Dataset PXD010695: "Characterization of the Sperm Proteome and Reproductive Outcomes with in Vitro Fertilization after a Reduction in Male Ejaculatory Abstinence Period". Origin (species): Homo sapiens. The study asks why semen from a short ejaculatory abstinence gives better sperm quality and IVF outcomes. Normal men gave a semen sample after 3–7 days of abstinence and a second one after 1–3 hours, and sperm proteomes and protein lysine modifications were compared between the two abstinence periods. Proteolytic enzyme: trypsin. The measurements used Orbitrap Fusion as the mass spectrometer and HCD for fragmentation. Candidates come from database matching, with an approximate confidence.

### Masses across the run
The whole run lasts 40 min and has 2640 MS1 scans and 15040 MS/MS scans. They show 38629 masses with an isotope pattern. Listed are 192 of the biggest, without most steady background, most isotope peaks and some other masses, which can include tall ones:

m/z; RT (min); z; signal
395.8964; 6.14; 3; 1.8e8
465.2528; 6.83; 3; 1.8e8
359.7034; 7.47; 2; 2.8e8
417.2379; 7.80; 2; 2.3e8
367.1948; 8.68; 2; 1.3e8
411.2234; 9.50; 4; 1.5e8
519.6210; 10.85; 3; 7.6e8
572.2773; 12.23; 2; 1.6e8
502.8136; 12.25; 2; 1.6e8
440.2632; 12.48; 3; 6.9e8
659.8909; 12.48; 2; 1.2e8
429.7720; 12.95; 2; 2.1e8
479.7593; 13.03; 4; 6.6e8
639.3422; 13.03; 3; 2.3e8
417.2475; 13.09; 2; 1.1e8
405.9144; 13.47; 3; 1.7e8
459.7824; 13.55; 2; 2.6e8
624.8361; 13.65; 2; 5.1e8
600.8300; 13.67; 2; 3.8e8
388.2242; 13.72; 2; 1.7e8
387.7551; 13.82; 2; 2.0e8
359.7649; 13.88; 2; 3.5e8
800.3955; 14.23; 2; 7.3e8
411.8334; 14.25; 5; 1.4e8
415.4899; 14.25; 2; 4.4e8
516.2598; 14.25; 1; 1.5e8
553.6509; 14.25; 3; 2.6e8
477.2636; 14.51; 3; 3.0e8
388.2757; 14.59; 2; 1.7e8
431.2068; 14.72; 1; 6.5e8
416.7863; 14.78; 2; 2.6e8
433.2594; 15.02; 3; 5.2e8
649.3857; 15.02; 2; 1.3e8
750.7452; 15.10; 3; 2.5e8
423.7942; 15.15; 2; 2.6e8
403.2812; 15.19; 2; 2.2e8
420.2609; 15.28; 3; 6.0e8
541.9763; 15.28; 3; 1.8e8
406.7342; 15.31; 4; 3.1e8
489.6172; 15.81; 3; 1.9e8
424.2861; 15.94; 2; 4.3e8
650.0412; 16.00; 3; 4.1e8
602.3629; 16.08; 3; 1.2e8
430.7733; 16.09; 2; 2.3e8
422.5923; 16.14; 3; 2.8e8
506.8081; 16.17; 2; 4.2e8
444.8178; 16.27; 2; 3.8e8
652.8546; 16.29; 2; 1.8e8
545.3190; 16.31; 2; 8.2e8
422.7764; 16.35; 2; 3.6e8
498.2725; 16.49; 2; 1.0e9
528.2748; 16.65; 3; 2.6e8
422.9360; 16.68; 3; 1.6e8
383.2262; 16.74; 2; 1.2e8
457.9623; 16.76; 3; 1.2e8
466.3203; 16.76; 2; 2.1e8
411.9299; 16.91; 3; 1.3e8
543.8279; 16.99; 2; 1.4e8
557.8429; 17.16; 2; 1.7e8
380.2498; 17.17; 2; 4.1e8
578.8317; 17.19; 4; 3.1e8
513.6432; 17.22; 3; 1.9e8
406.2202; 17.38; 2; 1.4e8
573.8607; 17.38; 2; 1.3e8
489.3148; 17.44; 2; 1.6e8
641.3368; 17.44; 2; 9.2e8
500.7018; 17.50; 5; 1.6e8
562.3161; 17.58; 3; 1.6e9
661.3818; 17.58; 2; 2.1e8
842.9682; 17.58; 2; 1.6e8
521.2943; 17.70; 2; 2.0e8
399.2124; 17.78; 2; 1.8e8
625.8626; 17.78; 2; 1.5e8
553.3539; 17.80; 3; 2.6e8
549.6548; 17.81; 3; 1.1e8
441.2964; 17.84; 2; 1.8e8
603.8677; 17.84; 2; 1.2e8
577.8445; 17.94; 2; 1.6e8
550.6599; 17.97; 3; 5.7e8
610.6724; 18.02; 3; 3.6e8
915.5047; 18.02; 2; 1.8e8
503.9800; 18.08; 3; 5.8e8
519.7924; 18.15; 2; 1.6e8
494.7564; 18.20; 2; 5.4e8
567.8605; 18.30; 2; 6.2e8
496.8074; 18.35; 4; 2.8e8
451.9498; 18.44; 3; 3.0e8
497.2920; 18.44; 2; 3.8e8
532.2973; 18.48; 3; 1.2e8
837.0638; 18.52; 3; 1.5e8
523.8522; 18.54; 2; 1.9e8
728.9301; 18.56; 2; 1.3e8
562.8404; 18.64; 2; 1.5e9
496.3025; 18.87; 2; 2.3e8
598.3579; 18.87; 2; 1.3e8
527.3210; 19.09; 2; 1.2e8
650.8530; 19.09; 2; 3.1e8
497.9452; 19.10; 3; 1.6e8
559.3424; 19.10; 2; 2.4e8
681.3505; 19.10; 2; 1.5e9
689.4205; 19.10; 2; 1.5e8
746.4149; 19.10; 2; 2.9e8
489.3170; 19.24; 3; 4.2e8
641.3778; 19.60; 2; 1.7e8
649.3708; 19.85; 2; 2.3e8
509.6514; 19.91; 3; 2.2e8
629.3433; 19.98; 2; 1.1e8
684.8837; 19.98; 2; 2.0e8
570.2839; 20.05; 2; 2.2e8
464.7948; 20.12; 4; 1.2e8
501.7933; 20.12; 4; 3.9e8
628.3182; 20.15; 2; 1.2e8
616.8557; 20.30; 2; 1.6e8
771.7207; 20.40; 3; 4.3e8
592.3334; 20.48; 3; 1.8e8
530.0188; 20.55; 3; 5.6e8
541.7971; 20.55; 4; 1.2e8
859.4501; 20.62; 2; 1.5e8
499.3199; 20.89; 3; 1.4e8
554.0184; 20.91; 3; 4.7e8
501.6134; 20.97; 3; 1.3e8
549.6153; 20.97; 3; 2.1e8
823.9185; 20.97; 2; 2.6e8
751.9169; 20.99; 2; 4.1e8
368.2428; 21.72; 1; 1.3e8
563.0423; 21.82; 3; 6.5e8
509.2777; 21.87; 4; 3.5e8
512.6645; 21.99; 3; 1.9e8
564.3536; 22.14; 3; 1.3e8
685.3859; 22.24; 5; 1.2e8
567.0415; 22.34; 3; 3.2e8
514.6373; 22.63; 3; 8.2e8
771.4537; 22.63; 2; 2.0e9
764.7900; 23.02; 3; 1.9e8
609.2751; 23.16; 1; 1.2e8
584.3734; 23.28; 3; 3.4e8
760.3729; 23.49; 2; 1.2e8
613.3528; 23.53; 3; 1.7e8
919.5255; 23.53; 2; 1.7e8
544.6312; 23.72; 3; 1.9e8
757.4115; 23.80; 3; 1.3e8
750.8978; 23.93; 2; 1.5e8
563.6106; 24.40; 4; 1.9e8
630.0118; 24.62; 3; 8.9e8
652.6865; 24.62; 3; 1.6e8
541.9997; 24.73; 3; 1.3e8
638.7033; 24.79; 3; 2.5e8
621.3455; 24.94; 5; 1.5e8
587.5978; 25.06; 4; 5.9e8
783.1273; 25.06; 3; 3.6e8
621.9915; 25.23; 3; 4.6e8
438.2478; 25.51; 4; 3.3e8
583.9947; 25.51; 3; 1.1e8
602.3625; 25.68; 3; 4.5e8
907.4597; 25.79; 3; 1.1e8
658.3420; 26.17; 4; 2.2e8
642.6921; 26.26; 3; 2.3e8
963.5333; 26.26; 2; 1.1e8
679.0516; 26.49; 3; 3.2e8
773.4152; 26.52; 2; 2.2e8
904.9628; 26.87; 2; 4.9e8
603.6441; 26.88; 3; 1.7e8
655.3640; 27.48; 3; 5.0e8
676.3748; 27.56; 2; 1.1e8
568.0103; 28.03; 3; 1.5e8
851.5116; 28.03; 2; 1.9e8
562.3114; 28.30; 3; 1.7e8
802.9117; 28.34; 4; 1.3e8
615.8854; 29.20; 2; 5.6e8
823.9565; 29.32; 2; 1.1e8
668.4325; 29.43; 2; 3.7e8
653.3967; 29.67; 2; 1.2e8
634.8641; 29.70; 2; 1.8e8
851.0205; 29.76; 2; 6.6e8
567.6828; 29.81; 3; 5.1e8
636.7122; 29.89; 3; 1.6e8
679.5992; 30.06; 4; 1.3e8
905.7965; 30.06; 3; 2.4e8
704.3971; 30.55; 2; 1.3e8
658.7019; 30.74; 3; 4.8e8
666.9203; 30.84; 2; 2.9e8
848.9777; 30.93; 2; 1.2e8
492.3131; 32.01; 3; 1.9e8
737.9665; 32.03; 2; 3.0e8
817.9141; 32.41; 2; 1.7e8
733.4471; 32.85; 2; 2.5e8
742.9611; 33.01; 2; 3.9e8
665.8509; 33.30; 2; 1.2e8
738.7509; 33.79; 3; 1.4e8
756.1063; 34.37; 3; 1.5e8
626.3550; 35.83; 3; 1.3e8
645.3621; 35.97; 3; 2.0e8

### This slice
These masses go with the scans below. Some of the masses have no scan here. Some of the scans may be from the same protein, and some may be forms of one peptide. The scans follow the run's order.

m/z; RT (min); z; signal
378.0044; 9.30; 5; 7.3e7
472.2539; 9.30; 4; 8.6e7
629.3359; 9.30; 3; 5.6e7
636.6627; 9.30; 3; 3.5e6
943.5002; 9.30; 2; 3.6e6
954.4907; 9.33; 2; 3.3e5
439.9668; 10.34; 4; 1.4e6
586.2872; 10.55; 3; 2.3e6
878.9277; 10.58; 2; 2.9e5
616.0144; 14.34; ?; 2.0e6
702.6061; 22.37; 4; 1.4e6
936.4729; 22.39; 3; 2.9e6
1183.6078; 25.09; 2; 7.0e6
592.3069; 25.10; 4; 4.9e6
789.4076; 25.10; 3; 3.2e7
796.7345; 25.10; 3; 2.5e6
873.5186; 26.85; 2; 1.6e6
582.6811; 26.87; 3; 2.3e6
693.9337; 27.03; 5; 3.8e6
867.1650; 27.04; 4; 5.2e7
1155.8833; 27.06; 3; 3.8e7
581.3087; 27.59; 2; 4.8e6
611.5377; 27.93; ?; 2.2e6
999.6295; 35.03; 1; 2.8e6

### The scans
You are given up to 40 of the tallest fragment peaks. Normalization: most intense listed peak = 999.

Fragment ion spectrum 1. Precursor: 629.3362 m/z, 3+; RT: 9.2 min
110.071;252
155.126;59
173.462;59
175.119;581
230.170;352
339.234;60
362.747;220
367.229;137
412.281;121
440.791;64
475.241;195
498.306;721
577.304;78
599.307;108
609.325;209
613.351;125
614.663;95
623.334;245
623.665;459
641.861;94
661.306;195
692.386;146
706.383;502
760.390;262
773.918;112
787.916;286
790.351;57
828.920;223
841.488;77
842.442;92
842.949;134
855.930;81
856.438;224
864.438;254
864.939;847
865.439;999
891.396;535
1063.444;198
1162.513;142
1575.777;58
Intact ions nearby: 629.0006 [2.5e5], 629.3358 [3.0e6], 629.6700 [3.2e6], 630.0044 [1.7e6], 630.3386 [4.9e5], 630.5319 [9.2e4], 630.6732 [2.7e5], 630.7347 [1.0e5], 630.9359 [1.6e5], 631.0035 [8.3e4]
Top candidate: [+229.1629]-HK[+229.1629]VGDTEGEYHR
Probability: 0.99
Source protein: A-kinase anchor protein 4 (AKAP4, Q5JQC9)
Matched peaks: 175.119 -> y1, 475.241 -> y3, 661.306 -> y5, 790.351 -> y6, 891.396 -> y7, 1063.444 -> y9, 1162.513 -> y10, 760.390 -> y11^2, 367.229 -> b1, 362.747 -> b2^2, 412.281 -> b3^2, 440.791 -> b4^2, 498.306 -> b5^2, 613.351 -> b7^2, 641.861 -> b8^2, 706.383 -> b9^2, 787.916 -> b10^2, 856.438 -> b11^2, 339.234 -> a1, 623.334 -> parent-H2O^3, 623.665 -> parent-NH3^3, 110.071 -> H immonium, 230.170 -> cleaved tag

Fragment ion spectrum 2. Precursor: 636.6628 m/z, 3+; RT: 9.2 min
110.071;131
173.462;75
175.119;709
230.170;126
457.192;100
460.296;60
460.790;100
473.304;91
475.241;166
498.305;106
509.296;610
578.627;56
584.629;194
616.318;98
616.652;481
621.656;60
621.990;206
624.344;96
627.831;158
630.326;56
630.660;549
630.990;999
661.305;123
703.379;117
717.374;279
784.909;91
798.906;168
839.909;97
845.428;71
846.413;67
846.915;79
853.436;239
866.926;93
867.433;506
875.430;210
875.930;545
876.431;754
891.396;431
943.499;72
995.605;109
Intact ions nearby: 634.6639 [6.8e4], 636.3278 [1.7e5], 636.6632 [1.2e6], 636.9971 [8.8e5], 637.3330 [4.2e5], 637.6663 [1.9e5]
Top candidate: [+229.1629]-HK[+229.1629]VGDTEGEYHR with a sodium ion in place of a proton (+21.982 Da); the site is not settled
Probability: 0.40
Source protein: A-kinase anchor protein 4 (AKAP4, Q5JQC9), if the peptide is right
Matched peaks: 175.119 -> y1, 475.241 -> y3, 661.305 -> y5, 457.192 -> y7^2, 995.605 -> b5, 498.305 -> b5^2, 624.344 -> b7^2, 717.374 -> b9^2, 798.906 -> b10^2, 867.433 -> b11^2, 630.660 -> parent-H2O^3, 630.990 -> parent-NH3^3, 110.071 -> H immonium, 230.170 -> cleaved tag

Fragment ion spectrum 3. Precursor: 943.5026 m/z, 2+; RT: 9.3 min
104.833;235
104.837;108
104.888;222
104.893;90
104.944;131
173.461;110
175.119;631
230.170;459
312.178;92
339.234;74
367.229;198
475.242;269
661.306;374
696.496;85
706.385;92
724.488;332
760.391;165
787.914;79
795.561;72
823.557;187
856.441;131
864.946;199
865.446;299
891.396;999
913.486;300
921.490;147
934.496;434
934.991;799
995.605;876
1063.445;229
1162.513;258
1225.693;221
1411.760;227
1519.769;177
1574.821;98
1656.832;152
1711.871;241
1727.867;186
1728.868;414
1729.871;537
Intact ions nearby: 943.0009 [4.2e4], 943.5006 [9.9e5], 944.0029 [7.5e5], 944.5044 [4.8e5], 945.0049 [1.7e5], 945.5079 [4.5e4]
Same neutral mass as scan 1, at another charge and at about the same time. The peaks in common include scan 1's b11^2, y1, y3, y5, y7, y9, y10 and y11^2.
Top candidate: [+229.1629]-HK[+229.1629]VGDTEGEYHR
Probability: 0.99
Source protein: A-kinase anchor protein 4 (AKAP4, Q5JQC9)
Matched peaks: 175.119 -> y1, 312.178 -> y2, 475.242 -> y3, 661.306 -> y5, 891.396 -> y7, 1063.445 -> y9, 1162.513 -> y10, 1519.769 -> y11, 760.391 -> y11^2, 367.229 -> b1, 724.488 -> b2, 823.557 -> b3, 995.605 -> b5, 1225.693 -> b7, 1411.760 -> b9, 706.385 -> b9^2, 1574.821 -> b10, 787.914 -> b10^2, 1711.871 -> b11, 856.441 -> b11^2, 339.234 -> a1, 696.496 -> a2, 795.561 -> a3, 934.496 -> parent-H2O^2, 934.991 -> parent-NH3^2, 230.170 -> cleaved tag

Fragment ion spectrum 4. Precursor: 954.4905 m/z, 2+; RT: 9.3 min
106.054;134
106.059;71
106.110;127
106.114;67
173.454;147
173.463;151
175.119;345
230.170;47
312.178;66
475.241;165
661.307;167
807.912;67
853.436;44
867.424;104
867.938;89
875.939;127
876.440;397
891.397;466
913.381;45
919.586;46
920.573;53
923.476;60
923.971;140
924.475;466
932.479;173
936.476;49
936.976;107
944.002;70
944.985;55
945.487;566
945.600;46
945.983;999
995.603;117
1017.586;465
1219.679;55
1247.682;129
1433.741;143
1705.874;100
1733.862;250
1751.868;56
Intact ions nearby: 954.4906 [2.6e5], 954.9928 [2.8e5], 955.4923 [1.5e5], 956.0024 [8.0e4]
Top candidate: [+229.1629]-HK[+229.1629]VGDTEGEYHR plus a sodium ion in place of a proton (+21.982 Da), site not determined
Probability: 0.40
Source protein: A-kinase anchor protein 4 (AKAP4, Q5JQC9), if the peptide is right
Matched peaks: 175.119 -> y1, 312.178 -> y2, 475.241 -> y3, 661.307 -> y5, 891.397 -> y7, 1017.586 -> b5, 1247.682 -> b7, 1433.741 -> b9, 1733.862 -> b11, 1219.679 -> a7, 1705.874 -> a11, 945.487 -> parent-H2O^2, 945.983 -> parent-NH3^2, 230.170 -> cleaved tag

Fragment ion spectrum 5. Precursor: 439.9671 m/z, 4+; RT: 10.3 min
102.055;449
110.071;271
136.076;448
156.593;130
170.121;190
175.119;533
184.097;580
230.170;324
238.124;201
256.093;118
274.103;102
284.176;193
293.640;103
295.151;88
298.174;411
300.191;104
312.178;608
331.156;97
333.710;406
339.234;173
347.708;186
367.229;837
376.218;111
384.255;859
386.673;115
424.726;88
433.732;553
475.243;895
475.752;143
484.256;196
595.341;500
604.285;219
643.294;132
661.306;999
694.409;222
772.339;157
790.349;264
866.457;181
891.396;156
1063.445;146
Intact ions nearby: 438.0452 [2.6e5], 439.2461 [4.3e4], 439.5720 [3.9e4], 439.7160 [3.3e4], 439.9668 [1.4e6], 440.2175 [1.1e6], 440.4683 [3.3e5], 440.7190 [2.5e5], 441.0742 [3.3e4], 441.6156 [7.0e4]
Against scan 1, the neutral mass is about 129.15 Da lighter. Shared peaks include scan 1's b1, y1, y3, y5, y6, y7 and y9. Moved by the same mass, divided by the ion's charge: scan 1's b2^2 to 298.174, b3^2 to 347.708, b4^2 to 376.218, b5^2 to 433.732.
Top candidate: [+229.1629]-HK[+100.0160]VGDTEGEYHR
Probability: 0.90
Source protein: A-kinase anchor protein 4 (AKAP4, Q5JQC9)
Matched peaks: 175.119 -> y1, 312.178 -> y2, 156.593 -> y2^2, 475.243 -> y3, 238.124 -> y3^2, 604.285 -> y4, 661.306 -> y5, 331.156 -> y5^2, 790.349 -> y6, 891.396 -> y7, 1063.445 -> y9, 367.229 -> b1, 595.341 -> b2, 298.174 -> b2^2, 694.409 -> b3, 347.708 -> b3^2, 376.218 -> b4^2, 866.457 -> b5, 433.732 -> b5^2, 484.256 -> b6^2, 295.151 -> y2-NH3, 293.640 -> y4-H2O^2, 643.294 -> y5-H2O, 772.339 -> y6-H2O, 386.673 -> y6-H2O^2, 424.726 -> b5-H2O^2, 339.234 -> a1, 256.093 -> GDT-H2O internal, 274.103 -> GDT internal, 102.055 -> E immonium, 110.071 -> H immonium, 136.076 -> Y immonium, 230.170 -> cleaved tag

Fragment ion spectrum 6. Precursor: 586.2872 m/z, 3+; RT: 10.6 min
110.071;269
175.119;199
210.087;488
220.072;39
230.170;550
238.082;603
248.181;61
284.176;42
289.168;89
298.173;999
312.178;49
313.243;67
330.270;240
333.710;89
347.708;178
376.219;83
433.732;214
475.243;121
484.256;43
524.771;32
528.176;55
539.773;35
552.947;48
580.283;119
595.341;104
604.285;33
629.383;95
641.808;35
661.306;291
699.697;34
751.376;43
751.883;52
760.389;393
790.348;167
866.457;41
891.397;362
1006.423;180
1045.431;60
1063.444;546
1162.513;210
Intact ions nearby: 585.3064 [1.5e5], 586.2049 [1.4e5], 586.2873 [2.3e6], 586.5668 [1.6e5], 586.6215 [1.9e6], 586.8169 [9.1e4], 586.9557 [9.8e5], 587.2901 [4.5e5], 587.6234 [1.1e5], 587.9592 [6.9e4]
Same neutral mass as scan 5, in a different charge state and at about the same time. Shared peaks include scan 5's y1, y2, y3, y4, y5, y6, y7 and y9.
Top candidate: [+229.1629]-HK[+100.0160]VGDTEGEYHR
Probability: 0.85
Source protein: A-kinase anchor protein 4 (AKAP4, Q5JQC9)
Matched peaks: 175.119 -> y1, 312.178 -> y2, 475.243 -> y3, 604.285 -> y4, 661.306 -> y5, 790.348 -> y6, 891.397 -> y7, 1006.423 -> y8, 1063.444 -> y9, 1162.513 -> y10, 595.341 -> b2, 298.173 -> b2^2, 347.708 -> b3^2, 376.219 -> b4^2, 866.457 -> b5, 433.732 -> b5^2, 484.256 -> b6^2, 641.808 -> b9^2, 1045.431 -> y9-H2O, 289.168 -> b2-H2O^2, 539.773 -> b7-H2O^2, 580.283 -> parent-H2O^3, 110.071 -> H immonium, 230.170 -> cleaved tag

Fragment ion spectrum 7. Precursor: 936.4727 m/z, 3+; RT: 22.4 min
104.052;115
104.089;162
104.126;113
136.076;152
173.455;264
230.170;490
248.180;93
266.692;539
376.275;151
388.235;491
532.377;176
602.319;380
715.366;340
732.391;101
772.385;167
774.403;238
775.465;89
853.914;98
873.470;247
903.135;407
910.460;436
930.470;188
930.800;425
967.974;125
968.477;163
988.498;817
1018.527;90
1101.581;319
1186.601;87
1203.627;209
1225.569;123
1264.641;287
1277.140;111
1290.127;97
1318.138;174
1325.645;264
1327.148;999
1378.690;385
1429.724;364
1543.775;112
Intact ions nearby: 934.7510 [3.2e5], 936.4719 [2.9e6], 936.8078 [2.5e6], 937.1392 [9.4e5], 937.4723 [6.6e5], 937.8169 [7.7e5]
Top candidate: [+229.1629]-GVC[+57.0215]K[+100.0160]VDLYNPEGQQDQDRK[+229.1629]
Probability: 0.90
Source protein: A-kinase anchor protein 4 (AKAP4, Q5JQC9)
Matched peaks: 376.275 -> y1, 532.377 -> y2, 266.692 -> y2^2, 775.465 -> y4, 388.235 -> y4^2, 1203.627 -> y8, 602.319 -> y8^2, 1429.724 -> y10, 715.366 -> y10^2, 1543.775 -> y11, 772.385 -> y11^2, 853.914 -> y12^2, 910.460 -> y13^2, 967.974 -> y14^2, 774.403 -> b4, 873.470 -> b5, 988.498 -> b6, 1101.581 -> b7, 1264.641 -> b8, 1378.690 -> b9, 1186.601 -> y8-NH3, 930.470 -> parent-H2O^3, 930.800 -> parent-NH3^3, 136.076 -> Y immonium, 230.170 -> cleaved tag, 968.477 -> y14^2 M+1

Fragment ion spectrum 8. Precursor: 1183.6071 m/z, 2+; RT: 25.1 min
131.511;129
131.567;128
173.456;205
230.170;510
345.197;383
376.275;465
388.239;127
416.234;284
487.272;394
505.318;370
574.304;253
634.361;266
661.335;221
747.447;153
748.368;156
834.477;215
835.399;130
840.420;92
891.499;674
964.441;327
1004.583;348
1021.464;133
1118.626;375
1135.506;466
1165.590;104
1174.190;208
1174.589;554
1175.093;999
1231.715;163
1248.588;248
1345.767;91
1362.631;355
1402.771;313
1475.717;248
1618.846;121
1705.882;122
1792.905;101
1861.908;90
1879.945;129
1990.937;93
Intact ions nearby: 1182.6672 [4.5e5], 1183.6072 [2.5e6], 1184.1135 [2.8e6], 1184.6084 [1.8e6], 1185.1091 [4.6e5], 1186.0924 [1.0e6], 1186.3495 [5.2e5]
Top candidate: [+229.1629]-DAASSSSEGNLNLGSLEEK[+229.1629]
Probability: 0.99
Source protein: A-kinase anchor protein 4 (AKAP4, Q5JQC9)
Matched peaks: 376.275 -> y1, 505.318 -> y2, 634.361 -> y3, 747.447 -> y4, 834.477 -> y5, 891.499 -> y6, 1004.583 -> y7, 1118.626 -> y8, 1231.715 -> y9, 1402.771 -> y11, 1618.846 -> y13, 1705.882 -> y14, 1792.905 -> y15, 1879.945 -> y16, 345.197 -> b1, 416.234 -> b2, 487.272 -> b3, 574.304 -> b4, 661.335 -> b5, 748.368 -> b6, 835.399 -> b7, 964.441 -> b8, 1021.464 -> b9, 1135.506 -> b10, 1248.588 -> b11, 1362.631 -> b12, 1475.717 -> b13, 1861.908 -> b17, 1990.937 -> b18, 388.239 -> a2, 1175.093 -> parent-NH3^2, 230.170 -> cleaved tag

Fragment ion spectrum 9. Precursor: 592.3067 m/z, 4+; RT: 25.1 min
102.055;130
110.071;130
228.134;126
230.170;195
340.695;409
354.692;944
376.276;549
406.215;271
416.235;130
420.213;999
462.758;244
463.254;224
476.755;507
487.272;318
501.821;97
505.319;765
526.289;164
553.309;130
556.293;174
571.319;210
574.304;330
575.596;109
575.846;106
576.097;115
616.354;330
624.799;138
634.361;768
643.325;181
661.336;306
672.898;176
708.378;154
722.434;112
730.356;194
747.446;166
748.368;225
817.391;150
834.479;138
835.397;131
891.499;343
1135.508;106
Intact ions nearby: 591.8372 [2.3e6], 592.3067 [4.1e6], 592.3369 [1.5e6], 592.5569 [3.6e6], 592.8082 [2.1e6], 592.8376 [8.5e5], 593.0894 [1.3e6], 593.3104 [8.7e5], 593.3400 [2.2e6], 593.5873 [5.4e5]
Same neutral mass as scan 8, in a different charge state and at about the same time. Recurring here: scan 8's b7, b10, y1, y2, y3, y4, y5 and y6.
Top candidate: [+229.1629]-DAASSSSEGNLNLGSLEEK[+229.1629]
Probability: 0.99
Source protein: A-kinase anchor protein 4 (AKAP4, Q5JQC9)
Matched peaks: 376.276 -> y1, 505.319 -> y2, 634.361 -> y3, 747.446 -> y4, 834.479 -> y5, 891.499 -> y6, 616.354 -> y9^2, 416.235 -> b2, 487.272 -> b3, 574.304 -> b4, 661.336 -> b5, 748.368 -> b6, 835.397 -> b7, 1135.508 -> b10, 556.293 -> b4-H2O, 643.325 -> b5-H2O, 730.356 -> b6-H2O, 817.391 -> b7-H2O, 228.134 -> NL internal, 102.055 -> E immonium, 230.170 -> cleaved tag

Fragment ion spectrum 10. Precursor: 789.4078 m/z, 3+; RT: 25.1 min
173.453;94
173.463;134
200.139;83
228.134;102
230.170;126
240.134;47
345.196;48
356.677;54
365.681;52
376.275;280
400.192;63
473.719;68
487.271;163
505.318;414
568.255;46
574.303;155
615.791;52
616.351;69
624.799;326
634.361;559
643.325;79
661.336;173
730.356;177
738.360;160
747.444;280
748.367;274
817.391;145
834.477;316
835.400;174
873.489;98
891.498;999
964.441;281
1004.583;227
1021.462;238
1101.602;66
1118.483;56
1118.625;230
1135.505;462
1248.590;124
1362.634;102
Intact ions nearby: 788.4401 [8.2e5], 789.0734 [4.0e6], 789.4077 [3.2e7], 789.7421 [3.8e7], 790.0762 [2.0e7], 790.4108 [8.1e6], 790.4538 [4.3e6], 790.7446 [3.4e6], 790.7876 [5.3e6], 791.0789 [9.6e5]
The same neutral mass as scan 8, at another charge and at about the same time. Shared peaks include that scan's y1, y2, y3, y4, y5, y6, y7 and y8.
Top candidate: [+229.1629]-DAASSSSEGNLNLGSLEEK[+229.1629]
Probability: 0.99
Source protein: A-kinase anchor protein 4 (AKAP4, Q5JQC9)
Matched peaks: 376.275 -> y1, 505.318 -> y2, 634.361 -> y3, 747.444 -> y4, 834.477 -> y5, 891.498 -> y6, 1004.583 -> y7, 1118.625 -> y8, 345.196 -> b1, 487.271 -> b3, 574.303 -> b4, 661.336 -> b5, 748.367 -> b6, 835.400 -> b7, 964.441 -> b8, 1021.462 -> b9, 1135.505 -> b10, 1248.590 -> b11, 1362.634 -> b12, 616.351 -> y3-H2O, 873.489 -> y6-H2O, 1101.602 -> y8-NH3, 643.325 -> b5-H2O, 730.356 -> b6-H2O, 817.391 -> b7-H2O, 1118.483 -> b10-NH3, 200.139 -> NL-CO internal, 228.134 -> NL internal, 230.170 -> cleaved tag

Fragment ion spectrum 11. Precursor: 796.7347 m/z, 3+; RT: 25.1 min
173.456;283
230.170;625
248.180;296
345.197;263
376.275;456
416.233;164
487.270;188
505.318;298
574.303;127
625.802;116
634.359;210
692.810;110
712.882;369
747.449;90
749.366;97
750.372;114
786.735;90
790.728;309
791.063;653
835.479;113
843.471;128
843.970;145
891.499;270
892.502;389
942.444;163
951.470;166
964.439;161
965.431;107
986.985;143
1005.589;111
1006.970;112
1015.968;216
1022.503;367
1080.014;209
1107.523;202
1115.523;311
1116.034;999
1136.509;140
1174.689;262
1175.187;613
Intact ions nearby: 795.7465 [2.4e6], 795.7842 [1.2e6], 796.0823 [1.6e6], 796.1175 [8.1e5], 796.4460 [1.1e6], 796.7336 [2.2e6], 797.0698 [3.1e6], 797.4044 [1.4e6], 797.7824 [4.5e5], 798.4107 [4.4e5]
Top candidate: unassigned

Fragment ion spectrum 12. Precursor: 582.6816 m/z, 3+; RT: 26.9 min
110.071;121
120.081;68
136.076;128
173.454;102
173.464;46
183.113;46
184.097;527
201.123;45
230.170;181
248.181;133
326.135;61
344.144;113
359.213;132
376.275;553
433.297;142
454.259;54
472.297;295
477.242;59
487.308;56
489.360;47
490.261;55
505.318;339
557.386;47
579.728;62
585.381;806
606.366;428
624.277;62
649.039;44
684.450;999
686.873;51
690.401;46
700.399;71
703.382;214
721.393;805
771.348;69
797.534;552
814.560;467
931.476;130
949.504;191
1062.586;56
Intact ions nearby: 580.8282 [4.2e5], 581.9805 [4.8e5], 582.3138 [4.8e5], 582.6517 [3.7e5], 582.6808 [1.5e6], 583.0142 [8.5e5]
Top candidate: [+229.1629]-EIIVIK[+100.0160]DTEK[+229.1629]
Probability: 0.90
Source protein: A-kinase anchor protein 4 (AKAP4, Q5JQC9)
Matched peaks: 376.275 -> y1, 505.318 -> y2, 606.366 -> y3, 721.393 -> y4, 949.504 -> y5, 1062.586 -> y6, 359.213 -> b1, 472.297 -> b2, 585.381 -> b3, 684.450 -> b4, 797.534 -> b5, 487.308 -> y2-H2O, 703.382 -> y4-H2O, 557.386 -> a3, 344.144 -> K[+100.0160]D internal, 230.170 -> cleaved tag

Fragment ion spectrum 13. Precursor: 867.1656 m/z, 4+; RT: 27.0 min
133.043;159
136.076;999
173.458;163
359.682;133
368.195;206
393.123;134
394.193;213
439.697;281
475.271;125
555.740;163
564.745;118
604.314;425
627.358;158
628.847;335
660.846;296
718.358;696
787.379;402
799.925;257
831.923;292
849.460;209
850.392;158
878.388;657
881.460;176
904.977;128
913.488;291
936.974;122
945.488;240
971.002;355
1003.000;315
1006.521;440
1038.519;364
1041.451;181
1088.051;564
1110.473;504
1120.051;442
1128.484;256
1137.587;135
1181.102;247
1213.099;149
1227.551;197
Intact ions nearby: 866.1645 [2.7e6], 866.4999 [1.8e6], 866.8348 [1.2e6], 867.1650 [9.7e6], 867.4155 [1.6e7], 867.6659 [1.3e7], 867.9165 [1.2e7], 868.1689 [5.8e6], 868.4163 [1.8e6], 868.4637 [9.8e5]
Top candidate: [+229.1629]-ASSENC[+57.0215]YSVYADQVNIDYLM[+15.9949]NRPQNLR
Probability: 0.99
Source protein: A-kinase anchor protein 4 (AKAP4, Q5JQC9)
Matched peaks: 627.358 -> y5, 660.846 -> y10^2, 831.923 -> y13^2, 881.460 -> y14^2, 945.488 -> y15^2, 1003.000 -> y16^2, 1038.519 -> y17^2, 1120.051 -> y18^2, 1213.099 -> y20^2, 475.271 -> b3, 604.314 -> b4, 718.358 -> b5, 878.388 -> b6, 1041.451 -> b7, 1128.484 -> b8, 1227.551 -> b9, 628.847 -> y10-CH4SO^2, 799.925 -> y13-CH4SO^2, 849.460 -> y14-CH4SO^2, 913.488 -> y15-CH4SO^2, 936.974 -> y15-NH3^2, 971.002 -> y16-CH4SO^2, 1006.521 -> y17-CH4SO^2, 1088.051 -> y18-CH4SO^2, 1181.102 -> y20-CH4SO^2, 1110.473 -> b8-H2O, 850.392 -> a6, 133.043 -> C(cam) immonium, 136.076 -> Y immonium

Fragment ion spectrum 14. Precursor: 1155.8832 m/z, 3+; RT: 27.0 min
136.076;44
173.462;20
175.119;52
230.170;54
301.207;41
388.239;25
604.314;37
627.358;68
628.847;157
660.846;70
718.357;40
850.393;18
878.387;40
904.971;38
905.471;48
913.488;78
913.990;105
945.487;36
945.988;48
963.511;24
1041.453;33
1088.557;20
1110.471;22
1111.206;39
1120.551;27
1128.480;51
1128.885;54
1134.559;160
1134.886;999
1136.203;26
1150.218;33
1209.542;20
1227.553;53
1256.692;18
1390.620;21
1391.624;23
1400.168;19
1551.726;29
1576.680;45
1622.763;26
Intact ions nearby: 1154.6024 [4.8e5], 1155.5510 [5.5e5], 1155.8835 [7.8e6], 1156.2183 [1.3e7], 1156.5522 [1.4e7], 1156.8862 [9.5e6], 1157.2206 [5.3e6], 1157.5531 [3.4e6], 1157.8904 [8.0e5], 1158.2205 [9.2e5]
Same neutral mass as scan 13, in a different charge state and at about the same time. Shared peaks include that scan's b5, b6, b7, b8, b9, y5, y10^2 and y15^2.
Top candidate: [+229.1629]-ASSENC[+57.0215]YSVYADQVNIDYLM[+15.9949]NRPQNLR
Probability: 0.99
Source protein: A-kinase anchor protein 4 (AKAP4, Q5JQC9)
Matched peaks: 175.119 -> y1, 627.358 -> y5, 660.846 -> y10^2, 945.487 -> y15^2, 301.207 -> b1, 388.239 -> b2, 604.314 -> b4, 718.357 -> b5, 878.387 -> b6, 1041.453 -> b7, 1128.480 -> b8, 1227.553 -> b9, 1390.620 -> b10, 1576.680 -> b12, 1256.692 -> y10-CH4SO, 628.847 -> y10-CH4SO^2, 913.488 -> y15-CH4SO^2, 1110.471 -> b8-H2O, 1209.542 -> b9-H2O, 850.393 -> a6, 1134.559 -> parent-CH4SO^3, 1150.218 -> parent-NH3^3, 136.076 -> Y immonium, 230.170 -> cleaved tag, 913.990 -> y15-CH4SO^2 M+1, 945.988 -> y15^2 M+1, 1391.624 -> b10 M+1

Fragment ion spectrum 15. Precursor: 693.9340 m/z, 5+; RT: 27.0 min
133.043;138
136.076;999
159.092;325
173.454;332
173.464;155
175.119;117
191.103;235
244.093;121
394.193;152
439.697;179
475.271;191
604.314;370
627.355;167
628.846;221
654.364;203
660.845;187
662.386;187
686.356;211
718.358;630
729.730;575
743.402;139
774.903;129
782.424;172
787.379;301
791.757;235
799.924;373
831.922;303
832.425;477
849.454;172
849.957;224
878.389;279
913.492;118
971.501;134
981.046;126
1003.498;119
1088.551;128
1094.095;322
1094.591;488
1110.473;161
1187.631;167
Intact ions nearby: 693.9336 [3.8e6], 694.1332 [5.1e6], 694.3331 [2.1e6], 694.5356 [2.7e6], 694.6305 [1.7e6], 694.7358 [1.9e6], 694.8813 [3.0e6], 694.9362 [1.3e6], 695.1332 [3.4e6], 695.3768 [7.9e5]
Same neutral mass as scan 13, in a different charge state and at about the same time. Recurring here: scan 13's b3, b4, b5, b6, y5, y10^2 and y13^2.
Top candidate: [+229.1629]-ASSENC[+57.0215]YSVYADQVNIDYLM[+15.9949]NRPQNLR
Probability: 0.90
Source protein: A-kinase anchor protein 4 (AKAP4, Q5JQC9)
Matched peaks: 175.119 -> y1, 627.355 -> y5, 660.845 -> y10^2, 774.903 -> y12^2, 831.922 -> y13^2, 475.271 -> b3, 604.314 -> b4, 718.358 -> b5, 878.389 -> b6, 628.846 -> y10-CH4SO^2, 799.924 -> y13-CH4SO^2, 1110.473 -> b8-H2O, 133.043 -> C(cam) immonium, 136.076 -> Y immonium, 832.425 -> y13^2 M+1

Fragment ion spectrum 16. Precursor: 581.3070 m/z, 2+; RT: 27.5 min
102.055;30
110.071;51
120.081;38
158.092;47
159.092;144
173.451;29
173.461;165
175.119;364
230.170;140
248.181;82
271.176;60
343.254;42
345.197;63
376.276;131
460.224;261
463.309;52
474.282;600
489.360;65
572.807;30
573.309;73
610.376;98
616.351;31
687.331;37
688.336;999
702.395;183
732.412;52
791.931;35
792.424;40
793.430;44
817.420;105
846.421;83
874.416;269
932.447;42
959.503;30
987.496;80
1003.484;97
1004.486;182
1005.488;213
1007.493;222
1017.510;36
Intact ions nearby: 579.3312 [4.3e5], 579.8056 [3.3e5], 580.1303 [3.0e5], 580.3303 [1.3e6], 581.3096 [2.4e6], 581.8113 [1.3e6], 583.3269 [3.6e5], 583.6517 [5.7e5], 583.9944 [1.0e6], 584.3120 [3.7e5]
Top candidate: [+229.1629]-DDIDWLR
Probability: 0.99
Source protein: A-kinase anchor protein 4 (AKAP4, Q5JQC9)
Matched peaks: 175.119 -> y1, 474.282 -> y3, 702.395 -> y5, 817.420 -> y6, 345.197 -> b1, 460.224 -> b2, 573.309 -> b3, 688.336 -> b4, 874.416 -> b5, 987.496 -> b6, 158.092 -> y1-NH3, 271.176 -> y2-NH3, 846.421 -> a5, 959.503 -> a6, 159.092 -> W immonium, 230.170 -> cleaved tag

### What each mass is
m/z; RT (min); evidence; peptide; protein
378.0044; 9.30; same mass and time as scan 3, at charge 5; [+229.1629]-HK[+229.1629]VGDTEGEYHR; AKAP4
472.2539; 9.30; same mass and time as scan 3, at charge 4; [+229.1629]-HK[+229.1629]VGDTEGEYHR; AKAP4
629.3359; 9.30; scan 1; [+229.1629]-HK[+229.1629]VGDTEGEYHR; AKAP4
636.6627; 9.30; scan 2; [+229.1629]-HK[+229.1629]VGDTEGEYHR, carrying a sodium ion in place of a proton (+21.982 Da) at an undetermined site (only a guess); AKAP4, if the peptide is right
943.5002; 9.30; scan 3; [+229.1629]-HK[+229.1629]VGDTEGEYHR; AKAP4
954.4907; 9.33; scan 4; [+229.1629]-HK[+229.1629]VGDTEGEYHR with a sodium ion in place of a proton (+21.982 Da); the site is not settled (only a guess); AKAP4, if the peptide is right
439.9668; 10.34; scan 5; [+229.1629]-HK[+100.0160]VGDTEGEYHR; AKAP4
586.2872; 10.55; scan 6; [+229.1629]-HK[+100.0160]VGDTEGEYHR; AKAP4
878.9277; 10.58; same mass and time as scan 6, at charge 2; [+229.1629]-HK[+100.0160]VGDTEGEYHR; AKAP4
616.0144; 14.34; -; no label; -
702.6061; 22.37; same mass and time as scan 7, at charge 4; [+229.1629]-GVC[+57.0215]K[+100.0160]VDLYNPEGQQDQDRK[+229.1629]; AKAP4
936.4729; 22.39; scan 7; [+229.1629]-GVC[+57.0215]K[+100.0160]VDLYNPEGQQDQDRK[+229.1629]; AKAP4
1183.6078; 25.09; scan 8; [+229.1629]-DAASSSSEGNLNLGSLEEK[+229.1629]; AKAP4
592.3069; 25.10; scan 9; [+229.1629]-DAASSSSEGNLNLGSLEEK[+229.1629]; AKAP4
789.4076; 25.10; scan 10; [+229.1629]-DAASSSSEGNLNLGSLEEK[+229.1629]; AKAP4
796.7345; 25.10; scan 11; no label; -
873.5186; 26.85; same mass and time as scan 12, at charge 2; [+229.1629]-EIIVIK[+100.0160]DTEK[+229.1629]; AKAP4
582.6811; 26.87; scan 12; [+229.1629]-EIIVIK[+100.0160]DTEK[+229.1629]; AKAP4
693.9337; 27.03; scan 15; [+229.1629]-ASSENC[+57.0215]YSVYADQVNIDYLM[+15.9949]NRPQNLR; AKAP4
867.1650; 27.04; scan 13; [+229.1629]-ASSENC[+57.0215]YSVYADQVNIDYLM[+15.9949]NRPQNLR; AKAP4
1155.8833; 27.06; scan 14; [+229.1629]-ASSENC[+57.0215]YSVYADQVNIDYLM[+15.9949]NRPQNLR; AKAP4
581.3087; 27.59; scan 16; [+229.1629]-DDIDWLR; AKAP4
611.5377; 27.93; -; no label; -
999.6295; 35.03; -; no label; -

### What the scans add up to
- Scans 1, 3, 5, 6, 7, 8, 9, 10, 12, 13, 14, 15 and 16: 6 peptides of A-kinase anchor protein 4 (AKAP4, Q5JQC9). These scans cover residues 12-18, 22-40, 59-87 and 138-176 of its 854 residues. Scans 2 and 4 may belong here too.